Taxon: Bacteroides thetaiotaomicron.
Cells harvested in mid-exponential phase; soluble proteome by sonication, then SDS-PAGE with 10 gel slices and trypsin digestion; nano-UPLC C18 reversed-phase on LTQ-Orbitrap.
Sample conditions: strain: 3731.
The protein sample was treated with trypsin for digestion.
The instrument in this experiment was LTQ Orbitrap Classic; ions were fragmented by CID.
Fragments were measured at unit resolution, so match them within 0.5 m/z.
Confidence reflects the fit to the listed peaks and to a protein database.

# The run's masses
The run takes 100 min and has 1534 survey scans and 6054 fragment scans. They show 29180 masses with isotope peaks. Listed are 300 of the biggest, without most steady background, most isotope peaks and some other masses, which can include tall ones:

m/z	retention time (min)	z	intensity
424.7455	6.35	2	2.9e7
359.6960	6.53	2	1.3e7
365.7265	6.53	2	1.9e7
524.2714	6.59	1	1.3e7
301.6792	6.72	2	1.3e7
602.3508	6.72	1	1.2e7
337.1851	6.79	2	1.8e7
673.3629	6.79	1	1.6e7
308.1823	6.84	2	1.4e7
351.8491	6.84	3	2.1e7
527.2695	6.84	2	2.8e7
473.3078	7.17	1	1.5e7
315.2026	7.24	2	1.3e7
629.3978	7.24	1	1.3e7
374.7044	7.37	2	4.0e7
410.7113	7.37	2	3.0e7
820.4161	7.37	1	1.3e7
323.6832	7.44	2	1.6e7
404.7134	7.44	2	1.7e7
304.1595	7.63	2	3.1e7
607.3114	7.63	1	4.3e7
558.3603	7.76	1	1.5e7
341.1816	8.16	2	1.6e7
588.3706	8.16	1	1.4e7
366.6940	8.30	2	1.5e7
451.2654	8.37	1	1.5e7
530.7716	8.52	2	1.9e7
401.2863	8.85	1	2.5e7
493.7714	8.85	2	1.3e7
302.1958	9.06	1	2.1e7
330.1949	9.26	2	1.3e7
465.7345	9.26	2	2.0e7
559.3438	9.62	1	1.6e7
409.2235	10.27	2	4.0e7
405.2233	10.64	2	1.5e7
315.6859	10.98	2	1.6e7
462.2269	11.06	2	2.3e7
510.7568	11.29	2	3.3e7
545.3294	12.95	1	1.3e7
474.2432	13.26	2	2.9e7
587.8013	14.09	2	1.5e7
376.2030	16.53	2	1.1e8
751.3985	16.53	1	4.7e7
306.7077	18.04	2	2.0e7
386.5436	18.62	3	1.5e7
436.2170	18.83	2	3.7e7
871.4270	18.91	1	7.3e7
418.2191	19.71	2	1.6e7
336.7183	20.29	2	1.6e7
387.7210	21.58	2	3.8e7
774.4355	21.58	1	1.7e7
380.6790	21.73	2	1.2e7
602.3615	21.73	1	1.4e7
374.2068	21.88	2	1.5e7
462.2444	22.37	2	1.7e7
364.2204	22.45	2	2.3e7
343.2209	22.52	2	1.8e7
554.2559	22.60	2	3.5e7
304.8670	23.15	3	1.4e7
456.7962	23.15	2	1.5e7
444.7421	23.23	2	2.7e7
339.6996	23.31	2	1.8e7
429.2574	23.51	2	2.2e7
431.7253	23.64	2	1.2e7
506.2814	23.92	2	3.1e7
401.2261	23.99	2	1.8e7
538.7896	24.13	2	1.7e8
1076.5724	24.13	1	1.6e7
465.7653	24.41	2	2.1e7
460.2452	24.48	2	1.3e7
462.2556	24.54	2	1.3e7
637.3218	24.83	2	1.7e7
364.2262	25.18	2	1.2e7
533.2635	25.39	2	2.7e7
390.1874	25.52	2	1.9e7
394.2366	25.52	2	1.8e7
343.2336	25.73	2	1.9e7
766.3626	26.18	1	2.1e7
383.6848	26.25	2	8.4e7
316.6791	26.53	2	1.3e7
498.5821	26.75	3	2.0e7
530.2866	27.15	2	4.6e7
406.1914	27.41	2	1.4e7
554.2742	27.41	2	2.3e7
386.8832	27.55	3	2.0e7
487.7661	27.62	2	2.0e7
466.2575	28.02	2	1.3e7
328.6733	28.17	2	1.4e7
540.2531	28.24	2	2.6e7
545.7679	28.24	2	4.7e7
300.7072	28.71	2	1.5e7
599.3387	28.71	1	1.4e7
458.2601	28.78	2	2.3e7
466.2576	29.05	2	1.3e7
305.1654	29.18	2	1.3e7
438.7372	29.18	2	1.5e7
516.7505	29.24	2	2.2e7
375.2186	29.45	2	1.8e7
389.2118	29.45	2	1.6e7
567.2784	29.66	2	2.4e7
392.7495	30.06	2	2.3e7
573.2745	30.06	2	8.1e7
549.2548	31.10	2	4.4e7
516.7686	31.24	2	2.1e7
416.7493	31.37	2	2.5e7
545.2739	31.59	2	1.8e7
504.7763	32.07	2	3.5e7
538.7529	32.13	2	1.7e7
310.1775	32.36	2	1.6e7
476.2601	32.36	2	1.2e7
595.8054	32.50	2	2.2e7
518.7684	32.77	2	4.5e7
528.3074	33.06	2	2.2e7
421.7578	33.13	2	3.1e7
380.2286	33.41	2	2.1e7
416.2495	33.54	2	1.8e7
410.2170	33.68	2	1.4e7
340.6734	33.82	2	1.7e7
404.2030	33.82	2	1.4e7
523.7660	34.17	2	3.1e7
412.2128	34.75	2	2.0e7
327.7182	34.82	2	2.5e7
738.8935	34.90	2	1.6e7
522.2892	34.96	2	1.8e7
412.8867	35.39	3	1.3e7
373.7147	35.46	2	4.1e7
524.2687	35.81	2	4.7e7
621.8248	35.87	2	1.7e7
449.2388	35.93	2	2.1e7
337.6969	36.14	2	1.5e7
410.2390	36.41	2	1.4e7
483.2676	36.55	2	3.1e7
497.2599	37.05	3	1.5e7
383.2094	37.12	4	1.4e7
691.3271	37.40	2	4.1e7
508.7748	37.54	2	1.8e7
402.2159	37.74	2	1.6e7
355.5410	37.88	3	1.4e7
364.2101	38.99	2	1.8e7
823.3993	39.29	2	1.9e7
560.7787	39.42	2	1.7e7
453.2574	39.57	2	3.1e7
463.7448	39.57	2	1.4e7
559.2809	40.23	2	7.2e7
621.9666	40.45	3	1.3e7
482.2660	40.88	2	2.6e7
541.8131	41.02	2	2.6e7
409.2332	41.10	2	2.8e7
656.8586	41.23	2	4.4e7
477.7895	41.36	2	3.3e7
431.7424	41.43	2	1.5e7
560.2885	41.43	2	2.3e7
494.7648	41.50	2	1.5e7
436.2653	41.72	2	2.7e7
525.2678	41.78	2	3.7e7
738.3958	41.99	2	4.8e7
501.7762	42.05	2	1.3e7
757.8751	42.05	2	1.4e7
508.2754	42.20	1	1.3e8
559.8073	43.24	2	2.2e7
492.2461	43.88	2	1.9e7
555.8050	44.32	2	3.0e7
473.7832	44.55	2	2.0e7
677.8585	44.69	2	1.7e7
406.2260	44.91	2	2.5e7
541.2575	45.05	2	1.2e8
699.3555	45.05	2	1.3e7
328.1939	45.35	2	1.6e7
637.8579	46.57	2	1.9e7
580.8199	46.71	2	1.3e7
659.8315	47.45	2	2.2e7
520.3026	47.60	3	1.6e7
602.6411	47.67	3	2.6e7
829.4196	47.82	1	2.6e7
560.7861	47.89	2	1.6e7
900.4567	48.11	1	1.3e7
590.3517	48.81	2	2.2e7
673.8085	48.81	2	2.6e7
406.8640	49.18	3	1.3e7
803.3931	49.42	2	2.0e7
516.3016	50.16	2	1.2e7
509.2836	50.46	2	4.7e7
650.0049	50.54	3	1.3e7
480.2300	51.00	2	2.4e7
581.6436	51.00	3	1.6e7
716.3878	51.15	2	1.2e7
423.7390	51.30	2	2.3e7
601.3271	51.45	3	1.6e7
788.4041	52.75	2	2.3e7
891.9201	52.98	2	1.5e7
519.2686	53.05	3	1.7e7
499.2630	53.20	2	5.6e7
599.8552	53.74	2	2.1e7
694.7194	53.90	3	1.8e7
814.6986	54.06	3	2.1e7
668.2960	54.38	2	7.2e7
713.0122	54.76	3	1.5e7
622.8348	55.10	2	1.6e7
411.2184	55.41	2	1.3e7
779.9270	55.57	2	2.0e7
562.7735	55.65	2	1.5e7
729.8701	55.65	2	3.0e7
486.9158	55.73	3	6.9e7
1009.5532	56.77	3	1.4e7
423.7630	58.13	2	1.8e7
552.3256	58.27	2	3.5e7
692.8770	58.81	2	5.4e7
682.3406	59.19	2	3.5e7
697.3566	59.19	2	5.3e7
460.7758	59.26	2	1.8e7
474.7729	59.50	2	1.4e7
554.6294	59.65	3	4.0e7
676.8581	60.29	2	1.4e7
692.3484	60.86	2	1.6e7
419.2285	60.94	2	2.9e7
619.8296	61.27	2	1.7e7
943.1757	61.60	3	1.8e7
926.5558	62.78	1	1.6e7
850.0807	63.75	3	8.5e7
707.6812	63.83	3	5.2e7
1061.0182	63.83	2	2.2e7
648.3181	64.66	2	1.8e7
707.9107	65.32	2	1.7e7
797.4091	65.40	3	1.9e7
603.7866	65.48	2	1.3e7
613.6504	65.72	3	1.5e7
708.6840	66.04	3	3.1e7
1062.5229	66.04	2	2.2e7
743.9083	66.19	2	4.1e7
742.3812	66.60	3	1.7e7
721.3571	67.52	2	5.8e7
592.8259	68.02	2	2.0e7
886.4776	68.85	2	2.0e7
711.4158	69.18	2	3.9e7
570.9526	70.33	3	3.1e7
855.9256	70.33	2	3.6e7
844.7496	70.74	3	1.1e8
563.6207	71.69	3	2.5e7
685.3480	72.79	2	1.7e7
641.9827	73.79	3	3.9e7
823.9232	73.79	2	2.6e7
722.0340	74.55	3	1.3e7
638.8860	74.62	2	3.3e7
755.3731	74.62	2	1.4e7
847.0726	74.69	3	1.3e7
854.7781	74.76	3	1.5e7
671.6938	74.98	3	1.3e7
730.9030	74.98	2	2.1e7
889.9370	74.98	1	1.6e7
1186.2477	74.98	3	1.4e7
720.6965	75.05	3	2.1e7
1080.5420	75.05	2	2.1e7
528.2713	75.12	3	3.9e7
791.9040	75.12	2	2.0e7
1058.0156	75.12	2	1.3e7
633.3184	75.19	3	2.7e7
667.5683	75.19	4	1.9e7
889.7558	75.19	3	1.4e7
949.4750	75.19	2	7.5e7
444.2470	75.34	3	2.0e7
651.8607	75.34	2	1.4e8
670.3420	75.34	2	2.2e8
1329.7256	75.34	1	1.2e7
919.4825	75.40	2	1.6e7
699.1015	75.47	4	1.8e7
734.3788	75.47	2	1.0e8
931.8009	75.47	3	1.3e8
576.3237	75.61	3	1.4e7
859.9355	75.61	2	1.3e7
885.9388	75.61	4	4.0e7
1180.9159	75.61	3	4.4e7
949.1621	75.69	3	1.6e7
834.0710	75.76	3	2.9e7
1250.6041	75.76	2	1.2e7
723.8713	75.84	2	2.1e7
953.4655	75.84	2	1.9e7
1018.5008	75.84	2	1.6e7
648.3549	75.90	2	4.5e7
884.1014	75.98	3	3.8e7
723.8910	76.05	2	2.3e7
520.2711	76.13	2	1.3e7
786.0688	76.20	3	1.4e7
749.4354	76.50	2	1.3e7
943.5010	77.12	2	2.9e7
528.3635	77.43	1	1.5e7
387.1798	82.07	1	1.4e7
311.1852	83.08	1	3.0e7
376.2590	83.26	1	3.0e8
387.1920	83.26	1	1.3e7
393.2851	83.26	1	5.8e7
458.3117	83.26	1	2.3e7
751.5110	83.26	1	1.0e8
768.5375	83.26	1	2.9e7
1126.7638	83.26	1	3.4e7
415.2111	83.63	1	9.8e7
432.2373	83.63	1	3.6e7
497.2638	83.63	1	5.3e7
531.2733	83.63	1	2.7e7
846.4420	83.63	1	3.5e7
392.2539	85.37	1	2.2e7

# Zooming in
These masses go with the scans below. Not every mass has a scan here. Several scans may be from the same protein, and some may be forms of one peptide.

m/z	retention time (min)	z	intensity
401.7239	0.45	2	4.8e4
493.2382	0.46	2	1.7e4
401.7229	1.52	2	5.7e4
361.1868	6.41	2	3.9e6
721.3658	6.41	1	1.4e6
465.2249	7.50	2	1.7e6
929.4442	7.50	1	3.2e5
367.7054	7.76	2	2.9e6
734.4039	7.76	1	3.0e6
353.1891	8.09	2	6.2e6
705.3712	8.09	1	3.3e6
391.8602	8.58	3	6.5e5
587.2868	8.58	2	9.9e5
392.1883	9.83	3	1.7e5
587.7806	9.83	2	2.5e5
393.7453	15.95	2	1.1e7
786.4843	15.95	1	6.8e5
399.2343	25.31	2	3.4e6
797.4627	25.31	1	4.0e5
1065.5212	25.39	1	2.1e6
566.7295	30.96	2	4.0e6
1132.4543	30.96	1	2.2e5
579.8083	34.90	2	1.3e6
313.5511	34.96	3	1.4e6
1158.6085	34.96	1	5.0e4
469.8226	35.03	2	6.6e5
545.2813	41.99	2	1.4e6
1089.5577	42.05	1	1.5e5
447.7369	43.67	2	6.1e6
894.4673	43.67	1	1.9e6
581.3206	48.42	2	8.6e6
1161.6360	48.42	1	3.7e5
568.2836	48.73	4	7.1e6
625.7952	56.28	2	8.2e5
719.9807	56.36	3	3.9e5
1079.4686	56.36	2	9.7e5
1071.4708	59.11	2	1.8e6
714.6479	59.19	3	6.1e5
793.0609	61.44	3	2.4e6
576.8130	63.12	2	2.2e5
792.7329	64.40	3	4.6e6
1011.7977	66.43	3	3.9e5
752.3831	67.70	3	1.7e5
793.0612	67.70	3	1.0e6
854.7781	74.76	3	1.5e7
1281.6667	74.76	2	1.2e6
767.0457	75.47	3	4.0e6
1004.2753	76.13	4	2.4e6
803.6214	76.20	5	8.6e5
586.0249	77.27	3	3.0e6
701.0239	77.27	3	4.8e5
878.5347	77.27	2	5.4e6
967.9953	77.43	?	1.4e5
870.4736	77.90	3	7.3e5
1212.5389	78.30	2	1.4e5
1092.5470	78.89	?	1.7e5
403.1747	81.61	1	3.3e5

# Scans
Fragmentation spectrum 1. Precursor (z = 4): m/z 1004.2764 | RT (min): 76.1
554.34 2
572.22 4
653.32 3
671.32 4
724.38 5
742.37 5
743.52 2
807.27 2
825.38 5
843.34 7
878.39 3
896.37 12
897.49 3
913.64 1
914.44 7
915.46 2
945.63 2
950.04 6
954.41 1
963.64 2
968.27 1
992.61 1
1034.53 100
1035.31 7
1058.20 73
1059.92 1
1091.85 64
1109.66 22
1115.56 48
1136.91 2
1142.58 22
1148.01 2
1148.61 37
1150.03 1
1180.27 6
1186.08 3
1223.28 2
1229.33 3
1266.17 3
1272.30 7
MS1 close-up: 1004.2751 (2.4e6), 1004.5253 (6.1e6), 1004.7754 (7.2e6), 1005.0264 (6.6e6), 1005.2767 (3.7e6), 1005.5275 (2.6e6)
Peaks accounted for:
554.34	b5-18
572.22	b5
653.32	b6-18
671.32	b6
724.38	b7-18
742.37	b7
743.52	b7 13C
825.38	b8-18
843.34	b8
896.37	b9-18
897.49	b9-18 13C
914.44	b9
915.46	b9 13C
1034.53	y28^3+
1058.20	y29^3+
1091.85	y30^3+
1109.66	y31-17^3+ or y31-18^3+
1115.56	y31^3+
1142.58	y32-18^3+ or y32-17^3+
1148.61	y32^3+
Sequence: TVEEIVATAPDGAIFNNAGQVLNHNLYFLQFAPKPSK - fairly high

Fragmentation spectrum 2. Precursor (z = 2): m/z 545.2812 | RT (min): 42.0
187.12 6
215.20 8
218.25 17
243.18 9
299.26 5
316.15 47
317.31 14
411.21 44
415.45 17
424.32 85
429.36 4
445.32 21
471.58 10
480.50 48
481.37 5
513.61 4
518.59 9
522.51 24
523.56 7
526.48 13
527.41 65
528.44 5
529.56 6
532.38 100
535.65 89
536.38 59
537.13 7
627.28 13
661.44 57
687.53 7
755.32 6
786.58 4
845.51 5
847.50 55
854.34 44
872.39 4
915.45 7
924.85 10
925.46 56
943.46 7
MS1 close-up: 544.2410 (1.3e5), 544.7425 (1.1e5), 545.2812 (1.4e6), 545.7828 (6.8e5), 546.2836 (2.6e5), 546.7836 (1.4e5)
Peaks accounted for:
215.20	a2
218.25	y2
243.18	b2
299.26	y3-18
317.31	y3
411.21	b3-18
415.45	y7-18^2+
424.32	y7^2+
429.36	b3
445.32	y4
532.38	y5
536.38	precursor-18^2+
627.28	b5-18
661.44	y6
755.32	b6-18
847.50	y7
872.39	b7
915.45	a8
925.46	b8-18
Sequence: ELWESQVAK - high

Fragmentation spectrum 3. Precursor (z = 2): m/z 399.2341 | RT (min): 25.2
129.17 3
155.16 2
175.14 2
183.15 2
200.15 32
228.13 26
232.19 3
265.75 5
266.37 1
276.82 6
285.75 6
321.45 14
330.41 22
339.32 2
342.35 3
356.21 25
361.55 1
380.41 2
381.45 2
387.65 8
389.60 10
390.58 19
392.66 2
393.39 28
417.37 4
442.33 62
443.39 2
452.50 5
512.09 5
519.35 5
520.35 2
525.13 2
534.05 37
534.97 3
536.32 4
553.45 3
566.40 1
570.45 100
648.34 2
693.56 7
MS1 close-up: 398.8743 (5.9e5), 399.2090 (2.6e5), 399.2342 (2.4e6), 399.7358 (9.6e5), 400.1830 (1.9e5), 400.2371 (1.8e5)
Peaks accounted for:
175.14	y1
200.15	a2
228.13	b2
232.19	y2
285.75	y5^2+
342.35	y6^2+
356.21	b3
390.58	precursor-18^2+
442.33	y4
443.39	y4 13C
553.45	y5-17
566.40	b5
570.45	y5
Sequence: NIQPLGR - high

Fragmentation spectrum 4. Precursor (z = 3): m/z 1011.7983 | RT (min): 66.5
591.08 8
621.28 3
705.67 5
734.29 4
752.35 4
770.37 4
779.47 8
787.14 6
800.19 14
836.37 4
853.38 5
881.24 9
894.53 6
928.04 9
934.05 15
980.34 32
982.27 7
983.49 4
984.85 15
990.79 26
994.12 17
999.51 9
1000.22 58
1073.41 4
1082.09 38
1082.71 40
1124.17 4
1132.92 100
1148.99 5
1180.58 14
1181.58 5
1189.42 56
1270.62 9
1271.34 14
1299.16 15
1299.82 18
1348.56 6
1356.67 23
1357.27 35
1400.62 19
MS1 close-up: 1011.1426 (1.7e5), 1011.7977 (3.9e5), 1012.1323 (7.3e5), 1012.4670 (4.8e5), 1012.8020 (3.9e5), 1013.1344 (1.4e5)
Peaks accounted for:
591.08	y10^2+
705.67	y12^2+
752.35	b7-18
770.37	b7
779.47	y6
853.38	b8-18
881.24	y15^2+
894.53	y7
934.05	y25^3+
980.34	y17^2+
999.51	y18-18^2+
1082.09	y19^2+
1132.92	y20^2+
1180.58	y10
1181.58	y10 13C
1189.42	y21^2+
1270.62	y22^2+
1299.16	y23^2+
1356.67	y24^2+
1400.62	y25^2+
Sequence: M[Oxidation]SSN[Deamidated]GYLTFGPTSTYNDGTKDYNITLR - medium / M[Oxidation]SSNGYLTFGPTSTYN[Deamidated]DGTKDYNITLR - very low

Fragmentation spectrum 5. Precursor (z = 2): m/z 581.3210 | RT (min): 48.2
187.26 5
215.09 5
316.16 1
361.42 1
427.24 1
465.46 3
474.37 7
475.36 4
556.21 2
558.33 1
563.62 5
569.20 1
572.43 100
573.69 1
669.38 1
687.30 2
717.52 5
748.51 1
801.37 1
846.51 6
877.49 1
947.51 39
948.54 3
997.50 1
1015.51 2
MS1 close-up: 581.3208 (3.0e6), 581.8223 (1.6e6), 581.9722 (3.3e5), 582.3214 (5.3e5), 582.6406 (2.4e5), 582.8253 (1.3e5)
Peaks accounted for:
187.26	a2
215.09	b2
316.16	b3
427.24	b4-18
465.46	y8-18^2+
474.37	y8^2+
556.21	b5-18
572.43	precursor-18^2+
669.38	b6-18
687.30	b6
717.52	y6
801.37	b7
846.51	y7
947.51	y8
948.54	y8 13C
997.50	b9-18
1015.51	b9
Sequence: TLTEEINTLK - high

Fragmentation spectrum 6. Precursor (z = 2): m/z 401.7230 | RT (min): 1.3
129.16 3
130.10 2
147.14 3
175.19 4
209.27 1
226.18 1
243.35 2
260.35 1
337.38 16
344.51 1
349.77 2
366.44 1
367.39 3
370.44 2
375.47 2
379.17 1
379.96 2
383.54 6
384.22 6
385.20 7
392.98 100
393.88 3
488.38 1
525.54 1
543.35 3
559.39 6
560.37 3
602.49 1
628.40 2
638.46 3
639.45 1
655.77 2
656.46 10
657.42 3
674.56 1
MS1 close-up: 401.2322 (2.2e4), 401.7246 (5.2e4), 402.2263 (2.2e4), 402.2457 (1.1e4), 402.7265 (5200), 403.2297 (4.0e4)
Peaks accounted for:
129.16	y1-18
147.14	y1
392.98	precursor-18^2+
543.35	b5
559.39	y5
560.37	y5 13C
628.40	a6
638.46	b6-18
656.46	b6
Sequence: KDGNQIK - fairly high

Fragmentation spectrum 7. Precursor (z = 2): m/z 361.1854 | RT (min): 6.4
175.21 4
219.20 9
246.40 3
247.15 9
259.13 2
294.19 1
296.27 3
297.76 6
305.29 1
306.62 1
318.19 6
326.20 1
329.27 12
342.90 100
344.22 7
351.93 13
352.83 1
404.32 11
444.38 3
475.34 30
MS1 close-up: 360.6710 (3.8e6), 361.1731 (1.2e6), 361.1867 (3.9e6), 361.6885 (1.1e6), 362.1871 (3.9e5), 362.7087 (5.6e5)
Peaks accounted for:
175.21	y1
219.20	a2
246.40	y2
247.15	b2
318.19	b3
329.27	y3-18
404.32	y4
475.34	y5
Sequence: M[Oxidation]VAGTAR - fairly high

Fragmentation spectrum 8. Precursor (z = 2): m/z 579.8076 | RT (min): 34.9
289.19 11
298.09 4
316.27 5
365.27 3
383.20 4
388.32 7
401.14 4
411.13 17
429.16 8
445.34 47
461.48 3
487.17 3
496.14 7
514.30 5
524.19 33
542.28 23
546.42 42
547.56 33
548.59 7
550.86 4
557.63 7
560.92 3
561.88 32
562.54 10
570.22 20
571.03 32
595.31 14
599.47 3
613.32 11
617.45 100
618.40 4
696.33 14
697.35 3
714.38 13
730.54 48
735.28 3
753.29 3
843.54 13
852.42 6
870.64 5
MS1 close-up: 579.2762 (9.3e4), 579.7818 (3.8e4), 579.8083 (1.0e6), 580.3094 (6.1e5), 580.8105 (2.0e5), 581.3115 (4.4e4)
Peaks accounted for:
289.19	y2
298.09	b3-18
316.27	b3
388.32	y3
401.14	a4
411.13	b4-18
429.16	b4
445.34	y4
514.30	a5
542.28	b5
546.42	y5
571.03	precursor-18^2+
595.31	b6-18
599.47	y6-18
613.32	b6
617.45	y6
618.40	y6 13C
696.33	b7-18
697.35	b7-18 13C
714.38	b7
730.54	y7
753.29	b8-18
843.54	y8
852.42	b9-18
870.64	b9
Sequence: EGEIIATGVNR - high

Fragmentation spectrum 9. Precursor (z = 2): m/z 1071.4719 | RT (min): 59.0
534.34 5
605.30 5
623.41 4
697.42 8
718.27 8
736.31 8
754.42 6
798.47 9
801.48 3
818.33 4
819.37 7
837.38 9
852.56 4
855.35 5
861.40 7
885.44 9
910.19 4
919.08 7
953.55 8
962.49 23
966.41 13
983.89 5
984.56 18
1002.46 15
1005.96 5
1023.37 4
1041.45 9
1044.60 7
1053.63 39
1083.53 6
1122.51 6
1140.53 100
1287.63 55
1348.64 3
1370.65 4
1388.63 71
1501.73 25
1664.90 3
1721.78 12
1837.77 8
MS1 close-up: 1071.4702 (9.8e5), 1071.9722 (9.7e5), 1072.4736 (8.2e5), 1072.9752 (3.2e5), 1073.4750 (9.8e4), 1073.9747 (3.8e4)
Peaks accounted for:
534.34	y5
623.41	b6-18
697.42	y6
736.31	b7-18
754.42	b7
798.47	y7
837.38	b8-18
852.56	y16-18^2+
855.35	b8
861.40	y16^2+
885.44	y8
919.08	y17^2+
953.55	y18-18^2+
962.49	y18^2+
984.56	b9-18
1002.46	b9
1005.96	y19^2+
1041.45	b10-18
1083.53	y10
1122.51	y11-18
1140.53	y11
1287.63	y12
1370.65	y13-18
1388.63	y13
1501.73	y14
1664.90	y15
1721.78	y16
1837.77	b17
Sequence: MSSN[Deamidated]GYLTFGPTSTYNDGTK - high

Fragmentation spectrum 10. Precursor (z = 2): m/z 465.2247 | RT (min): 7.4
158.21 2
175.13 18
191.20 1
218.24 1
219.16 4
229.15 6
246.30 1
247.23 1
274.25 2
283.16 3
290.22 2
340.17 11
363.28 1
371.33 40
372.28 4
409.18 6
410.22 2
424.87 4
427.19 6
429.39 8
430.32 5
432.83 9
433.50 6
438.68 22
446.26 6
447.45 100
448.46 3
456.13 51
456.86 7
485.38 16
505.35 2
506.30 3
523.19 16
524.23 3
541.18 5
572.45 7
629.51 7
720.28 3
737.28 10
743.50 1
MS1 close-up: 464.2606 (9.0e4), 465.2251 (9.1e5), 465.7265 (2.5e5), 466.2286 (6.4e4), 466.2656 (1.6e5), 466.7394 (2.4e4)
Peaks accounted for:
158.21	y1-17
175.13	y1
274.25	y2
283.16	b3-18
340.17	b4-18
371.33	y3
427.19	b5-18
456.13	precursor-18^2+
485.38	y4
541.18	b6-18
572.45	y5
629.51	y6
737.28	b8-18
Sequence: EGNGSNPVR - high

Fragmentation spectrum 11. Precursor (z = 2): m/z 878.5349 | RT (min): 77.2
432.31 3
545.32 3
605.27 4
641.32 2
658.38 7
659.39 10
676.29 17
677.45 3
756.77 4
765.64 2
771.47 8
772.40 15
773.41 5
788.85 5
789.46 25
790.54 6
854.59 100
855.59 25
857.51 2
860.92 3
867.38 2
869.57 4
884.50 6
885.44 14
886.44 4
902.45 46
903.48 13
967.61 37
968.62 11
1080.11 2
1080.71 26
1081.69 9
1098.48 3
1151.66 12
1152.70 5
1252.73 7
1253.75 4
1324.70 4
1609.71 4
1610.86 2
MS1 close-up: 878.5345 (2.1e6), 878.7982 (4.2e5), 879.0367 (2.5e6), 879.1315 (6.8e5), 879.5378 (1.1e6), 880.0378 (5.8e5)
Peaks accounted for:
432.31	y4
545.32	y5
605.27	b5
641.32	y6-17
659.39	b6-17
676.29	b6
677.45	b6 13C
765.64	y14^2+
771.47	b7-18
772.40	b7-17
773.41	b7-17 13C
789.46	b7
790.54	b7 13C
854.59	y8
855.59	y8 13C
869.57	precursor-18^2+
884.50	b8-18
885.44	b8-17
886.44	b8-17 13C
902.45	b8
903.48	b8 13C
967.61	y9
968.62	y9 13C
1080.71	y10
1081.69	y10 13C
1098.48	b10
1151.66	y11
1152.70	y11 13C
1252.73	y12
1253.75	y12 13C
1324.70	b12
Sequence: LINYTALIPVLIDAVK - high

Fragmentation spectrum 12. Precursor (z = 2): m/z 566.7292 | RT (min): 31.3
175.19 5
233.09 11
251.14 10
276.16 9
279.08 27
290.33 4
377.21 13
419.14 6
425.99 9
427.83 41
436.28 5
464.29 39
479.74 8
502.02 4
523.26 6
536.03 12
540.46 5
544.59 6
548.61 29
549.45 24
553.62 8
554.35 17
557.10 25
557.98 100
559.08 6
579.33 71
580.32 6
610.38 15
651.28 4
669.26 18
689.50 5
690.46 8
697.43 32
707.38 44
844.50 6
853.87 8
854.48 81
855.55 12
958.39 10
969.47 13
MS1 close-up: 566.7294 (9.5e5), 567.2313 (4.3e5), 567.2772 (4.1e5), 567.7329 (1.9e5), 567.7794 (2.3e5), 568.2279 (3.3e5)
Peaks accounted for:
175.19	y1
251.14	a2
279.08	b2
377.21	y3
427.83	y7^2+
464.29	y4
554.35	b4
557.98	precursor-18^2+
579.33	y5
580.32	y5 13C
651.28	b5-18
669.26	b5
689.50	y6-18
690.46	y6-17
707.38	y6
854.48	y7
855.55	y7 13C
958.39	b8
969.47	y8
Sequence: YDFQDSSDR - high

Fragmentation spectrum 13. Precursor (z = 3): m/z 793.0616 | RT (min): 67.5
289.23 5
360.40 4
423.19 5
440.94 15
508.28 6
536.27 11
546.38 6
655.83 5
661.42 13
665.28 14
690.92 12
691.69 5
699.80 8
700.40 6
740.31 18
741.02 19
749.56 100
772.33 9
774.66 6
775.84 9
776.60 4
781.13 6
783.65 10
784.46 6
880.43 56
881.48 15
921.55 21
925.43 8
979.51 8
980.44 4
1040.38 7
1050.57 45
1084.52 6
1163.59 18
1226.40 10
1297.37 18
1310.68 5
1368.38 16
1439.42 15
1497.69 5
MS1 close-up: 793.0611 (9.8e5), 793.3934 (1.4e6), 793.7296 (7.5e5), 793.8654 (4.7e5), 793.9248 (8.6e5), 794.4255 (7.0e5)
Peaks accounted for:
440.94	y8^2+
690.92	b12-18^2+
699.80	b12^2+
740.31	b13-18^2+
749.56	b13^2+
783.65	y7
784.46	y7 13C
880.43	y8
881.48	y8 13C
979.51	y9
980.44	y9 13C
1084.52	b9
1497.69	b13
Sequence: HLQTYVNN[Deamidated]LNSLVPGTEYEGK - low / HLQTYVN[Deamidated]NLNSLVPGTEYEGK - very low / HLQTYVNNLN[Deamidated]SLVPGTEYEGK - very low / HLQ[Deamidated]TYVNNLNSLVPGTEYEGK - very low

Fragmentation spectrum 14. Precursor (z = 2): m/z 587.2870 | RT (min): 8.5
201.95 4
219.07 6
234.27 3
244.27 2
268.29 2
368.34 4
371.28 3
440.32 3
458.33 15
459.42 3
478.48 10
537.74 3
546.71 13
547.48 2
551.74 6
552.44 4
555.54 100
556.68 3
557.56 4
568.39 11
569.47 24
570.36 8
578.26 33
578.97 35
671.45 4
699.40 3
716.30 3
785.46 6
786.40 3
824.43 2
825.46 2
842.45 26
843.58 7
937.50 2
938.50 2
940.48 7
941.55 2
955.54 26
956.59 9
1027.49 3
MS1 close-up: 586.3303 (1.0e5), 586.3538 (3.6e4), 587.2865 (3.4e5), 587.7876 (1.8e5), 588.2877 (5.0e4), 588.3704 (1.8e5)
Peaks accounted for:
219.07	b2
234.27	y2
440.32	y4-18
458.33	y4
459.42	y4 13C
478.48	y9^2+
551.74	y10^2+
578.26	precursor-18^2+
671.45	y6
699.40	b7-17
716.30	b7
824.43	y8-18
825.46	y8-17
842.45	y8
843.58	y8 13C
937.50	y9-18
940.48	b9
941.55	b9 13C
955.54	y9
956.59	y9 13C
1027.49	b10
Sequence: AM[Oxidation]IGNNVSHSK - high

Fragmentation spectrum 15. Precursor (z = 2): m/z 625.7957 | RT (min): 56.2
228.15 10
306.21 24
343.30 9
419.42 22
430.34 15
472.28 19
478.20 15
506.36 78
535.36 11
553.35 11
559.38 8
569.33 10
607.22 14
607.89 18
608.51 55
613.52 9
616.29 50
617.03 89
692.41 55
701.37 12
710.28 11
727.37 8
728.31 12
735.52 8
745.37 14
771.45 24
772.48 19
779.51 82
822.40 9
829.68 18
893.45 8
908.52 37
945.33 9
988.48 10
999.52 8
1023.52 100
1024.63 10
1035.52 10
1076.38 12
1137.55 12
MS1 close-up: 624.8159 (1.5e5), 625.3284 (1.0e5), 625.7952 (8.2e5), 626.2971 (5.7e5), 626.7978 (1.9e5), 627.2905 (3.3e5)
Peaks accounted for:
228.15	b2
306.21	y2
343.30	b3
419.42	y3
472.28	b4
506.36	y4
559.38	b5
569.33	y9^2+
617.03	precursor-18^2+
692.41	y5
727.37	b6-18
728.31	b6-17
745.37	b6
779.51	y6
908.52	y7
1023.52	y8
1024.63	y8 13C
1137.55	y9
Sequence: LNDESWSLMR - high

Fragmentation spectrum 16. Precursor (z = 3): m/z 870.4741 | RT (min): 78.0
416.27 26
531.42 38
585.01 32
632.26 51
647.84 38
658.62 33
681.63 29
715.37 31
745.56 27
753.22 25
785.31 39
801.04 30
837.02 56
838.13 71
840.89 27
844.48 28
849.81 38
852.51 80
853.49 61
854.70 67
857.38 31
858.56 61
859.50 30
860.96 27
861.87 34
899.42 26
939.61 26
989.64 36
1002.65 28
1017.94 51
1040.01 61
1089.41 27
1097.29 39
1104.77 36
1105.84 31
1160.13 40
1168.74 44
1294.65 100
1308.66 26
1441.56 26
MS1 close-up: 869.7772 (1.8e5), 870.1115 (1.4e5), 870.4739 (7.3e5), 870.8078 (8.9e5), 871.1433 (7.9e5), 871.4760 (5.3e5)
Peaks accounted for:
416.27	y4
531.42	y5
585.01	y11^2+
632.26	y6
647.84	b12^2+
658.62	y12^2+
745.56	y7
844.48	y8
854.70	b8
939.61	y9-18
989.64	b18^2+
1040.01	b19^2+
1168.74	y11
1294.65	b12
Sequence: EIGLIAQEVELVFPNLVLTDPDGK - fairly high

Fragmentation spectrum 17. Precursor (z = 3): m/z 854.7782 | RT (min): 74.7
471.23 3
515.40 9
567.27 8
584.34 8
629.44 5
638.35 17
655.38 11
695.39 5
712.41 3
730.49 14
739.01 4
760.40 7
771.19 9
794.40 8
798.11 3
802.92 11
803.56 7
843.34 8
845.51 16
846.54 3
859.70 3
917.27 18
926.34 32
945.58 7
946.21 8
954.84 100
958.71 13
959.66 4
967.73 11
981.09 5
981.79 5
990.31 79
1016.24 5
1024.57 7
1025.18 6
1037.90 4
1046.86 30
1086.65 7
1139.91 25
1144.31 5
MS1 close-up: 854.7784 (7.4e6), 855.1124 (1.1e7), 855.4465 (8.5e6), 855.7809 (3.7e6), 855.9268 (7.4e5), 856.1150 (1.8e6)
Peaks accounted for:
471.23	b4
515.40	y5
584.34	b5
629.44	y6
638.35	b6-17
655.38	b6
695.39	b7-17
730.49	y7
739.01	b14^2+
771.19	y14^2+
802.92	b15^2+
845.51	y8
846.54	y8 13C
859.70	b16^2+
917.27	b17^2+ or y17-18^2+
926.34	y17^2+
945.58	y18-18^2+
954.84	y18^2+
958.71	y9 or b18-18^2+
967.73	b18^2+
981.09	y19-18^2+
990.31	y19^2+
1024.57	b19^2+
1046.86	y20^2+
1086.65	y10
1139.91	y21^2+
1144.31	b22^2+
Sequence: GNIWLAGPNVGHFLQIDTNPAATR - high

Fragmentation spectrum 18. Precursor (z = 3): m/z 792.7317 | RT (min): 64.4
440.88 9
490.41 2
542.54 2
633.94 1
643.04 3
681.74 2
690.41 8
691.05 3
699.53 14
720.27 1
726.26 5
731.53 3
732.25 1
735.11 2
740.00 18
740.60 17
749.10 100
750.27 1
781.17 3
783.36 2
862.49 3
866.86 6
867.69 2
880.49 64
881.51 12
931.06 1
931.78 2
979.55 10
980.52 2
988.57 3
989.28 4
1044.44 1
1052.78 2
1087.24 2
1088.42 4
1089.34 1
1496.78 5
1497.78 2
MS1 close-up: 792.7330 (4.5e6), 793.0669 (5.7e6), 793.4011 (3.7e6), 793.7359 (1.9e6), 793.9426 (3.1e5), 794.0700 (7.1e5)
Peaks accounted for:
440.88	y8^2+
643.04	b11^2+
690.41	b12-18^2+
699.53	b12^2+
726.26	y6
740.00	b13-18^2+
749.10	b13^2+
862.49	y8-18
880.49	y8
881.51	y8 13C
979.55	y9
980.52	y9 13C
1496.78	b13
1497.78	b13 13C
Sequence: HLQTYVNNLNSLVPGTEYEGK - fairly high

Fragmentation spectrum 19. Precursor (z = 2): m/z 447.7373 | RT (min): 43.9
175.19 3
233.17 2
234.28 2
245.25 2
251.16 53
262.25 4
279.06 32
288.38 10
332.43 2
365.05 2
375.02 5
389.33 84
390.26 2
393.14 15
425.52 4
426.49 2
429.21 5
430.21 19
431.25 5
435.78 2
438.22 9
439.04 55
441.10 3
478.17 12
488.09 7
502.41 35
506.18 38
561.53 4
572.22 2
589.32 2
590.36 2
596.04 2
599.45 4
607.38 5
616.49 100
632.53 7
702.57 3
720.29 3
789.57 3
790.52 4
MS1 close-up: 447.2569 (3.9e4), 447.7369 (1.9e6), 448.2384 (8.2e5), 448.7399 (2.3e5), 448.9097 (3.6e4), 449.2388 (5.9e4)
Peaks accounted for:
175.19	y1
251.16	a2
279.06	b2
288.38	y2
389.33	y3
393.14	b3
439.04	precursor-18^2+
502.41	y4
506.18	b4
589.32	b5-18
599.45	y5-17
607.38	b5
616.49	y5
720.29	b6
Sequence: DYNITLR - high

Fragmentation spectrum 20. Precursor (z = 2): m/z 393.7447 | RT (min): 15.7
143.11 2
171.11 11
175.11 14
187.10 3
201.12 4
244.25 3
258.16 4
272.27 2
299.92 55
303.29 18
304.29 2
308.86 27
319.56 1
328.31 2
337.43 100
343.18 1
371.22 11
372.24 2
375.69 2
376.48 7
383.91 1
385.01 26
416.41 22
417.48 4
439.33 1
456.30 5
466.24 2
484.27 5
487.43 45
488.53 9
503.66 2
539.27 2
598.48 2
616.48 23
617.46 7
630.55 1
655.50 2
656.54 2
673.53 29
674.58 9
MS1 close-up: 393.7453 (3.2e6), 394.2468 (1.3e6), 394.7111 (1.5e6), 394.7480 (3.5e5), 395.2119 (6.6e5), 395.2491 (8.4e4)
Peaks accounted for:
171.11	b2
175.11	y1
244.25	y4^2+
299.92	b3 or y5-18^2+
303.29	y2
308.86	y5^2+
337.43	y6^2+
371.22	b4
372.24	b4 13C
385.01	precursor-18^2+
416.41	y3
417.48	y3 13C
456.30	a5
484.27	b5
487.43	y4
488.53	y4 13C
616.48	y5
617.46	y5 13C
673.53	y6
674.58	y6 13C
Sequence: LGEAIKR - high

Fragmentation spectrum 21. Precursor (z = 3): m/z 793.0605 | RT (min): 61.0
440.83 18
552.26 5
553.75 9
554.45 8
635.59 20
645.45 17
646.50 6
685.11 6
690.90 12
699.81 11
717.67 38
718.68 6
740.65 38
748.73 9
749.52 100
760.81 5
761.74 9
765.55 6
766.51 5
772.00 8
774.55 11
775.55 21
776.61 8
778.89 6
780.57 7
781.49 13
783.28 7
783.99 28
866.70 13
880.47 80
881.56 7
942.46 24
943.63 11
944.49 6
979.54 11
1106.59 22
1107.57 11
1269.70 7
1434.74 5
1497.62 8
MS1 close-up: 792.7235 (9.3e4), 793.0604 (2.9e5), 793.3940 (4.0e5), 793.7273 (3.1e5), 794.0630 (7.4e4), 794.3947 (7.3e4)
Peaks accounted for:
440.83	y8^2+
690.90	b12-18^2+
699.81	b12^2+
740.65	b13-18^2+
749.52	b13^2+
760.81	y14^2+
765.55	y7-18
783.28	y7
880.47	y8
881.56	y8 13C
979.54	y9
1497.62	b13
Sequence: HLQTYVN[Deamidated]NLNSLVPGTEYEGK - very low / HLQTYVNNLN[Deamidated]SLVPGTEYEGK - very low / HLQTYVNN[Deamidated]LNSLVPGTEYEGK - very low / HLQ[Deamidated]TYVNNLNSLVPGTEYEGK - very low

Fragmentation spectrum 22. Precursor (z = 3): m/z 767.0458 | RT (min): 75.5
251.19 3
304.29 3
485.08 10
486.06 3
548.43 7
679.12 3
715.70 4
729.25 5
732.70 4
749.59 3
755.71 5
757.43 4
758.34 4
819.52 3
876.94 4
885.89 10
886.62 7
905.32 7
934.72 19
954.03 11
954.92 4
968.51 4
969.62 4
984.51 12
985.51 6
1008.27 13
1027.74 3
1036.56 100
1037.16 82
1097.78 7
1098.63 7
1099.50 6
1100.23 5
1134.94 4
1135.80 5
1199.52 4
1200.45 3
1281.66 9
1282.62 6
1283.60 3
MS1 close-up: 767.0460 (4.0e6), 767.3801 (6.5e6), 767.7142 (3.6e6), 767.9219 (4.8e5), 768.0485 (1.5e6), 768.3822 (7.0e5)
Peaks accounted for:
729.25	y19^3+
819.52	y14^2+
876.94	y15^2+
934.72	y16^2+
1008.27	y17^2+
1036.56	y18^2+
Sequence: NIGFDDSFIYDELALKPADR - fairly high

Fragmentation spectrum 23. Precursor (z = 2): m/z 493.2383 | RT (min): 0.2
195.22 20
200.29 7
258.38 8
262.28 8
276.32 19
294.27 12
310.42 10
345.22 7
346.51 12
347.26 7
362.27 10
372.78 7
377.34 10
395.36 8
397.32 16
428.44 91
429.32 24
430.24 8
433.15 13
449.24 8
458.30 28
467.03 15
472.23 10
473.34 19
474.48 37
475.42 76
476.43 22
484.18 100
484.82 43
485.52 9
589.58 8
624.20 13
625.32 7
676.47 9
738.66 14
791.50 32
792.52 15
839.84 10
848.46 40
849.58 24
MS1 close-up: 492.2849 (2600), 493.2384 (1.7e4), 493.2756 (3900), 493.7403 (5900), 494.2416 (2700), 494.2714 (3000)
Peaks accounted for:
195.22	b2
310.42	b3
345.22	y3-17
362.27	y3
397.32	b4
473.34	y4-17
484.18	precursor-18^2+
589.58	y5
624.20	b6
676.47	y6
791.50	y7
792.52	y7 13C
848.46	y8
849.58	y8 13C
Sequence: HGDSVQNTK - high

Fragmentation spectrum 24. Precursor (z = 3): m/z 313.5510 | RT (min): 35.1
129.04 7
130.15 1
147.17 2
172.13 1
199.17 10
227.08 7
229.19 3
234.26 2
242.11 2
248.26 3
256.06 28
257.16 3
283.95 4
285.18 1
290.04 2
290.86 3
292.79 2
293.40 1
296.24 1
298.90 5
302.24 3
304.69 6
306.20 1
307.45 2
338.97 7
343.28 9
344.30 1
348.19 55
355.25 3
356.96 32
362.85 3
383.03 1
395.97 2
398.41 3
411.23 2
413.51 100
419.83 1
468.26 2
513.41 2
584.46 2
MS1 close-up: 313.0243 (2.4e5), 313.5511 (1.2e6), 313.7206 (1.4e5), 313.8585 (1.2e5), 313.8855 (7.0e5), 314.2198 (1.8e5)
Peaks accounted for:
199.17	a2
229.19	y2-17
292.79	y5^2+
298.90	b5^2+
343.28	y3
355.25	b3
356.96	y6^2+
413.51	y7^2+
584.46	y5
Sequence: LLQLKPVK - high

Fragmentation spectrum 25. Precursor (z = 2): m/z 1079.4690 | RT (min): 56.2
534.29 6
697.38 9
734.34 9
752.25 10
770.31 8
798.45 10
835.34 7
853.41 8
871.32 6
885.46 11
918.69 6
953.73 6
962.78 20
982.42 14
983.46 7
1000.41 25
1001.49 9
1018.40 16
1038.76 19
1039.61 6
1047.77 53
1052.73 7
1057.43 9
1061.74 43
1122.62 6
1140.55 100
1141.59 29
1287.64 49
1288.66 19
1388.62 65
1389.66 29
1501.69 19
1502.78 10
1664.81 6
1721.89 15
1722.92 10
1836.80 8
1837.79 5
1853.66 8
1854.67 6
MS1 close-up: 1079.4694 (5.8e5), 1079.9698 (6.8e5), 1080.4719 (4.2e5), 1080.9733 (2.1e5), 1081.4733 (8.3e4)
Against scan 9, this peptide measures about 15.99 Da heavier. Shared peaks include that scan's y8, y11, y12, y13, y14, y15, y16 and y18^2+. Shifted by that mass: scan 9's b7 to 770.31, b8 to 871.32, b9 to 1018.40, b17 to 1853.66.
Peaks accounted for:
534.29	y5
697.38	y6
752.25	b7-18
770.31	b7
798.45	y7
853.41	b8-18
871.32	b8
885.46	y8
962.78	y18^2+
1000.41	b9-18
1018.40	b9
1057.43	b10-18
1122.62	y11-18
1140.55	y11
1141.59	y11 13C
1287.64	y12
1288.66	y12 13C
1388.62	y13
1389.66	y13 13C
1501.69	y14
1502.78	y14 13C
1664.81	y15
1721.89	y16
1722.92	y16 13C
1836.80	y17 or b17-17
1853.66	b17
1854.67	b17 13C
Sequence: M[Oxidation]SSN[Deamidated]GYLTFGPTSTYNDGTK - fairly high

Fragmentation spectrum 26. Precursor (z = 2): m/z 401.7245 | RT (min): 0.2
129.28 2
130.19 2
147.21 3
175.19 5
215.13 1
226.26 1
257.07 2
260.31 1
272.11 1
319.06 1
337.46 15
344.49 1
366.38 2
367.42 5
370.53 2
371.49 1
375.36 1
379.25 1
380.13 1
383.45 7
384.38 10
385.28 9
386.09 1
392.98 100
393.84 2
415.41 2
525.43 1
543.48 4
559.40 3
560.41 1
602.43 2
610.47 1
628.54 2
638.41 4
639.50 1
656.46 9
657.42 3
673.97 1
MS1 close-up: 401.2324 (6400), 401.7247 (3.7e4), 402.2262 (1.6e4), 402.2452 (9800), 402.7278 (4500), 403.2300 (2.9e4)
Same precursor as scan 6. Shared peaks include that scan's b5, b6, y1 and y5.
Peaks accounted for:
129.28	y1-18
147.21	y1
392.98	precursor-18^2+
415.41	b4
543.48	b5
559.40	y5
560.41	y5 13C
638.41	b6-18
656.46	b6
Sequence: KDGNQIK - fairly high

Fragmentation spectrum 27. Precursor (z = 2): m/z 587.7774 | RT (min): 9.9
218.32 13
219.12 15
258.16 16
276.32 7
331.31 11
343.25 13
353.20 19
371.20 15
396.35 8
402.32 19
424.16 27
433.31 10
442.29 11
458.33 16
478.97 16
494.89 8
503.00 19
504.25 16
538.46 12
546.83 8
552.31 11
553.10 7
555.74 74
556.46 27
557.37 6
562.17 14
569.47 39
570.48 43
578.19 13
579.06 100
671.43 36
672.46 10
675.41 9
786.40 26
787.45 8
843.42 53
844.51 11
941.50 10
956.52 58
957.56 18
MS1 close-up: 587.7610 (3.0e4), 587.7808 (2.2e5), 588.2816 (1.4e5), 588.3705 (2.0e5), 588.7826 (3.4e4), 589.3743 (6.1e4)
Against scan 14, the neutral mass is about 0.98 Da heavier. The peaks in common include that scan's b2, y4, y6 and y9^2+.
Peaks accounted for:
219.12	b2
353.20	y3-18
371.20	y3 or b4-18
458.33	y4
478.97	y9^2+
552.31	y10^2+
579.06	precursor-18^2+
671.43	y6
672.46	y6 13C
786.40	y7 or b8-18
843.42	y8
844.51	y8 13C
941.50	b9
956.52	y9
957.56	y9 13C
Sequence: AM[Oxidation]IGN[Deamidated]NVSHSK - fairly high / AM[Oxidation]IGNN[Deamidated]VSHSK - very low

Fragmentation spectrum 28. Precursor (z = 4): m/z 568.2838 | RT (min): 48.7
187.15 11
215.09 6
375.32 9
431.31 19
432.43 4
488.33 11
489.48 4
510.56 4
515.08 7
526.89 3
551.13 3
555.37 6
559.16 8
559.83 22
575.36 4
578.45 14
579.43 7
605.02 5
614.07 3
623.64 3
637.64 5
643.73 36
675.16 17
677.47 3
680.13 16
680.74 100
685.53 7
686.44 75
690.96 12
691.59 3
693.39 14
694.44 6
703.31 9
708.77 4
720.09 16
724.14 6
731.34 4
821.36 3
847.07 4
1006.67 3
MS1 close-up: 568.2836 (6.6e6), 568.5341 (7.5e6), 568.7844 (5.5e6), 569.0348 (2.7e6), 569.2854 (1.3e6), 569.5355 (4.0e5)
Peaks accounted for: nothing assigned
Sequence: no peptide assigned

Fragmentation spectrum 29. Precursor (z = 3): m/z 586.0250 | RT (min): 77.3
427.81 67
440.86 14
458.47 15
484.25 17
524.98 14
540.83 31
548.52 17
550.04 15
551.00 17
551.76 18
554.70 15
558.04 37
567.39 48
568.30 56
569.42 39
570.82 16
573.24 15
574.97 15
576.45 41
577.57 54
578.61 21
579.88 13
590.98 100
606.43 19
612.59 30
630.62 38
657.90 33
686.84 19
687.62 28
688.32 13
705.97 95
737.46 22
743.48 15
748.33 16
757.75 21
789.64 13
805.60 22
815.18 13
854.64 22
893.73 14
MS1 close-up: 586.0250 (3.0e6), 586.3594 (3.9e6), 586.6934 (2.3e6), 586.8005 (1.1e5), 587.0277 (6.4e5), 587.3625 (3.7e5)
Peaks accounted for:
427.81	y8^2+
484.25	y9^2+
540.83	y10^2+
550.04	b10^2+
576.45	y11^2+
606.43	b11^2+
789.64	b7
805.60	b15^2+
854.64	y8
Sequence: LINYTALIPVLIDAVK - fairly high

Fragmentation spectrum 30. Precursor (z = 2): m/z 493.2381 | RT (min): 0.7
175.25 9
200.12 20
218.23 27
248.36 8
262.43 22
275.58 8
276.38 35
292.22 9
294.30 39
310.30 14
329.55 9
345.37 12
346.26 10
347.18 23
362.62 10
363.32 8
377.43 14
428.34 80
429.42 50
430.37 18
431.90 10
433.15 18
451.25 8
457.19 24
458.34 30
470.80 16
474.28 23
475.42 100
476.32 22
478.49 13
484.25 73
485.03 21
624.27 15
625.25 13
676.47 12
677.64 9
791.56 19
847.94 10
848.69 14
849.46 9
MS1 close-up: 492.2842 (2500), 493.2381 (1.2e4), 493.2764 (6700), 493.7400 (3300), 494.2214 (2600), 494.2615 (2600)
The same precursor as scan 23. Recurring here: scan 23's b3, b6, y6, y7 and y8.
Peaks accounted for:
248.36	y2
292.22	b3-18
310.30	b3
345.37	y3-17
478.49	b5-18
484.25	precursor-18^2+
624.27	b6
676.47	y6
791.56	y7
848.69	y8
Sequence: HGDSVQNTK - high

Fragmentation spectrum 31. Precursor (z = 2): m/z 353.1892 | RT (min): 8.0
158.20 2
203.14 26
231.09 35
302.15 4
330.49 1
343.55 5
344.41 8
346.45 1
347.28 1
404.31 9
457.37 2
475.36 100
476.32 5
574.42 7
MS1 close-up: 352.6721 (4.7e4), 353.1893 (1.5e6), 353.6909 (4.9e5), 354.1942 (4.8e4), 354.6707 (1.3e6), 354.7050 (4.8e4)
Against scan 7, this peptide measures about 15.99 Da lighter. Recurring here: scan 7's y4 and y5. Shifted by that mass: scan 7's b2 to 231.09, b3 to 302.15.
Peaks accounted for:
158.20	y1-17
203.14	a2
231.09	b2
302.15	b3
344.41	precursor-18^2+
347.28	y3
404.31	y4
475.36	y5
476.32	y5 13C
574.42	y6
Sequence: MVAGTAR - high

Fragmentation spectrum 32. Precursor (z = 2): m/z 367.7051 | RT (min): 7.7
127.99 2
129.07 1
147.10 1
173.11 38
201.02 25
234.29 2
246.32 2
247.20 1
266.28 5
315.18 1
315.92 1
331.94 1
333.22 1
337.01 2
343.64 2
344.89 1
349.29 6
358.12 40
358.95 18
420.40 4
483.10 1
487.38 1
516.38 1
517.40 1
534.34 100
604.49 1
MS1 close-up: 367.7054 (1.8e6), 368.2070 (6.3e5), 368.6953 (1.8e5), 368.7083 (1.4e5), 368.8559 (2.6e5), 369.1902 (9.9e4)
Peaks accounted for:
173.11	a2
201.02	b2
234.29	y2
420.40	y4
534.34	y5
Sequence: SINSVSK - high

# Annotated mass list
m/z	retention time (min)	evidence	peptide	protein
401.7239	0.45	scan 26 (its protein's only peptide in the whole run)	KDGNQIK	Integrase (A0A0P0FJ49) (rests on one peptide)
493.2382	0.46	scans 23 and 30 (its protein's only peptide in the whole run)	HGDSVQNTK	Pirin family protein (A0AA46U7F1) (rests on one peptide)
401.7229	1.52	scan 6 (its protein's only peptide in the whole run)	KDGNQIK	Integrase (A0A0P0FJ49) (rests on one peptide)
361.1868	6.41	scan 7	M[Oxidation]VAGTAR	rplK
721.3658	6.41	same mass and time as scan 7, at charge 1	M[Oxidation]VAGTAR	rplK
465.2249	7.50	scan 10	EGNGSNPVR	sodB
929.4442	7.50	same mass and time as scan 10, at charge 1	EGNGSNPVR	sodB
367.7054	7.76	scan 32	SINSVSK	Tail fiber domain-containing protein (A0A1G1U954)
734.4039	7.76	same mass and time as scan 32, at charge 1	SINSVSK	Tail fiber domain-containing protein (A0A1G1U954)
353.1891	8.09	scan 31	MVAGTAR	rplK
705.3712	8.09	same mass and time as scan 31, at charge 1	MVAGTAR	rplK
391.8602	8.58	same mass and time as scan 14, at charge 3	AM[Oxidation]IGNNVSHSK	rpmB
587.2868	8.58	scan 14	AM[Oxidation]IGNNVSHSK	rpmB
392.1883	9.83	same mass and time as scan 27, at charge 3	AM[Oxidation]IGN[Deamidated]NVSHSK (site uncertain)	rpmB
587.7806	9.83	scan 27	AM[Oxidation]IGN[Deamidated]NVSHSK (site uncertain)	rpmB
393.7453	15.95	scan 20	LGEAIKR	sodB
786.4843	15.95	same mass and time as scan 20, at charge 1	LGEAIKR	sodB
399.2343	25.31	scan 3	NIQPLGR	Tail fiber domain-containing protein (A0A1G1U954)
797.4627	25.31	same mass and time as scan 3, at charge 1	NIQPLGR	Tail fiber domain-containing protein (A0A1G1U954)
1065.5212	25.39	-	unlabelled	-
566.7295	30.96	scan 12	YDFQDSSDR	Tail fiber domain-containing protein (A0A1G1U954)
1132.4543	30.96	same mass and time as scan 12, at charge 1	YDFQDSSDR	Tail fiber domain-containing protein (A0A1G1U954)
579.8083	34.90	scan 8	EGEIIATGVNR	guaD
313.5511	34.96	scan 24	LLQLKPVK	Tail fiber domain-containing protein (A0A1G1U954)
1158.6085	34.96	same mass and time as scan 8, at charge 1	EGEIIATGVNR	guaD
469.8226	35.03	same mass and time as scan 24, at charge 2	LLQLKPVK	Tail fiber domain-containing protein (A0A1G1U954)
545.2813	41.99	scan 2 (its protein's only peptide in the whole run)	ELWESQVAK	Activator of Hsp90 ATPase homolog 1-like protein (A0A0P0FJ91) (rests on one peptide)
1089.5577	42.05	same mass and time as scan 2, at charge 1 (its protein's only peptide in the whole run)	ELWESQVAK	Activator of Hsp90 ATPase homolog 1-like protein (A0A0P0FJ91) (rests on one peptide)
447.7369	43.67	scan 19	DYNITLR	Tail fiber domain-containing protein (A0A1G1U954)
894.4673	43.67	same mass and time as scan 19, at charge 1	DYNITLR	Tail fiber domain-containing protein (A0A1G1U954)
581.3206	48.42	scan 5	TLTEEINTLK	Tail fiber domain-containing protein (A0A1G1U954)
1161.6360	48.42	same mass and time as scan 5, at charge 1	TLTEEINTLK	Tail fiber domain-containing protein (A0A1G1U954)
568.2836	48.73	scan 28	unlabelled	-
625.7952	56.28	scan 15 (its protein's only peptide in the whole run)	LNDESWSLMR	Uncharacterized protein (A0A139JRR9) (rests on one peptide)
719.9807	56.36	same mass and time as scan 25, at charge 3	M[Oxidation]SSN[Deamidated]GYLTFGPTSTYNDGTK	Tail fiber domain-containing protein (A0A1G1U954)
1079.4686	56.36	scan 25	M[Oxidation]SSN[Deamidated]GYLTFGPTSTYNDGTK	Tail fiber domain-containing protein (A0A1G1U954)
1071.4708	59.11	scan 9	MSSN[Deamidated]GYLTFGPTSTYNDGTK	Tail fiber domain-containing protein (A0A1G1U954)
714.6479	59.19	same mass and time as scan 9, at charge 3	MSSN[Deamidated]GYLTFGPTSTYNDGTK	Tail fiber domain-containing protein (A0A1G1U954)
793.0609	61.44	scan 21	HLQTYVN[Deamidated]NLNSLVPGTEYEGK (only a guess)	sodB, if the peptide is right
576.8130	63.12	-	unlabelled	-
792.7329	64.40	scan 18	HLQTYVNNLNSLVPGTEYEGK	sodB
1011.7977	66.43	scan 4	M[Oxidation]SSN[Deamidated]GYLTFGPTSTYNDGTKDYNITLR (site uncertain)	Tail fiber domain-containing protein (A0A1G1U954)
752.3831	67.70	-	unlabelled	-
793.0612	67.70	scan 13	HLQTYVNN[Deamidated]LNSLVPGTEYEGK (site uncertain)	sodB
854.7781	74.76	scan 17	GNIWLAGPNVGHFLQIDTNPAATR	Tail fiber domain-containing protein (A0A1G1U954)
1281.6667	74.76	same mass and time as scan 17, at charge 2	GNIWLAGPNVGHFLQIDTNPAATR	Tail fiber domain-containing protein (A0A1G1U954)
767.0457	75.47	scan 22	NIGFDDSFIYDELALKPADR	guaD
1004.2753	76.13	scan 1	TVEEIVATAPDGAIFNNAGQVLNHNLYFLQFAPKPSK	sodB
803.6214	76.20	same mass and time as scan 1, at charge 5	TVEEIVATAPDGAIFNNAGQVLNHNLYFLQFAPKPSK	sodB
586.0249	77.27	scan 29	LINYTALIPVLIDAVK	Tail fiber domain-containing protein (A0A1G1U954)
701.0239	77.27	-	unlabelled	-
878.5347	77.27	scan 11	LINYTALIPVLIDAVK	Tail fiber domain-containing protein (A0A1G1U954)
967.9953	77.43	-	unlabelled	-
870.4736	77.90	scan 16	EIGLIAQEVELVFPNLVLTDPDGK	Tail fiber domain-containing protein (A0A1G1U954)
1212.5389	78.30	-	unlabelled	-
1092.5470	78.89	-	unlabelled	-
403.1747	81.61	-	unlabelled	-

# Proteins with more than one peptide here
- Scans 1, 10, 13, 18 and 20: 4 peptides of Superoxide dismutase (sodB, A0A174I3E0). These scans cover residues 43-100, 107-113 and 153-161 of its 205 residues. Scan 21 may belong here too.
- Scans 3, 4, 5, 9, 11, 12, 16, 17, 19, 24, 25, 29 and 32: 11 peptides of Tail fiber domain-containing protein (GAN91_03070, A0A1G1U954). These scans cover residues 28-78, 115-145, 156-179 and 181-206 of its 210 residues.
- Scans 8 and 22: 2 peptides of Cytidine/deoxycytidylate deaminase (guaD, A0A0P0FBN9). These scans cover residues 33-43 and 109-128 of its 156 residues.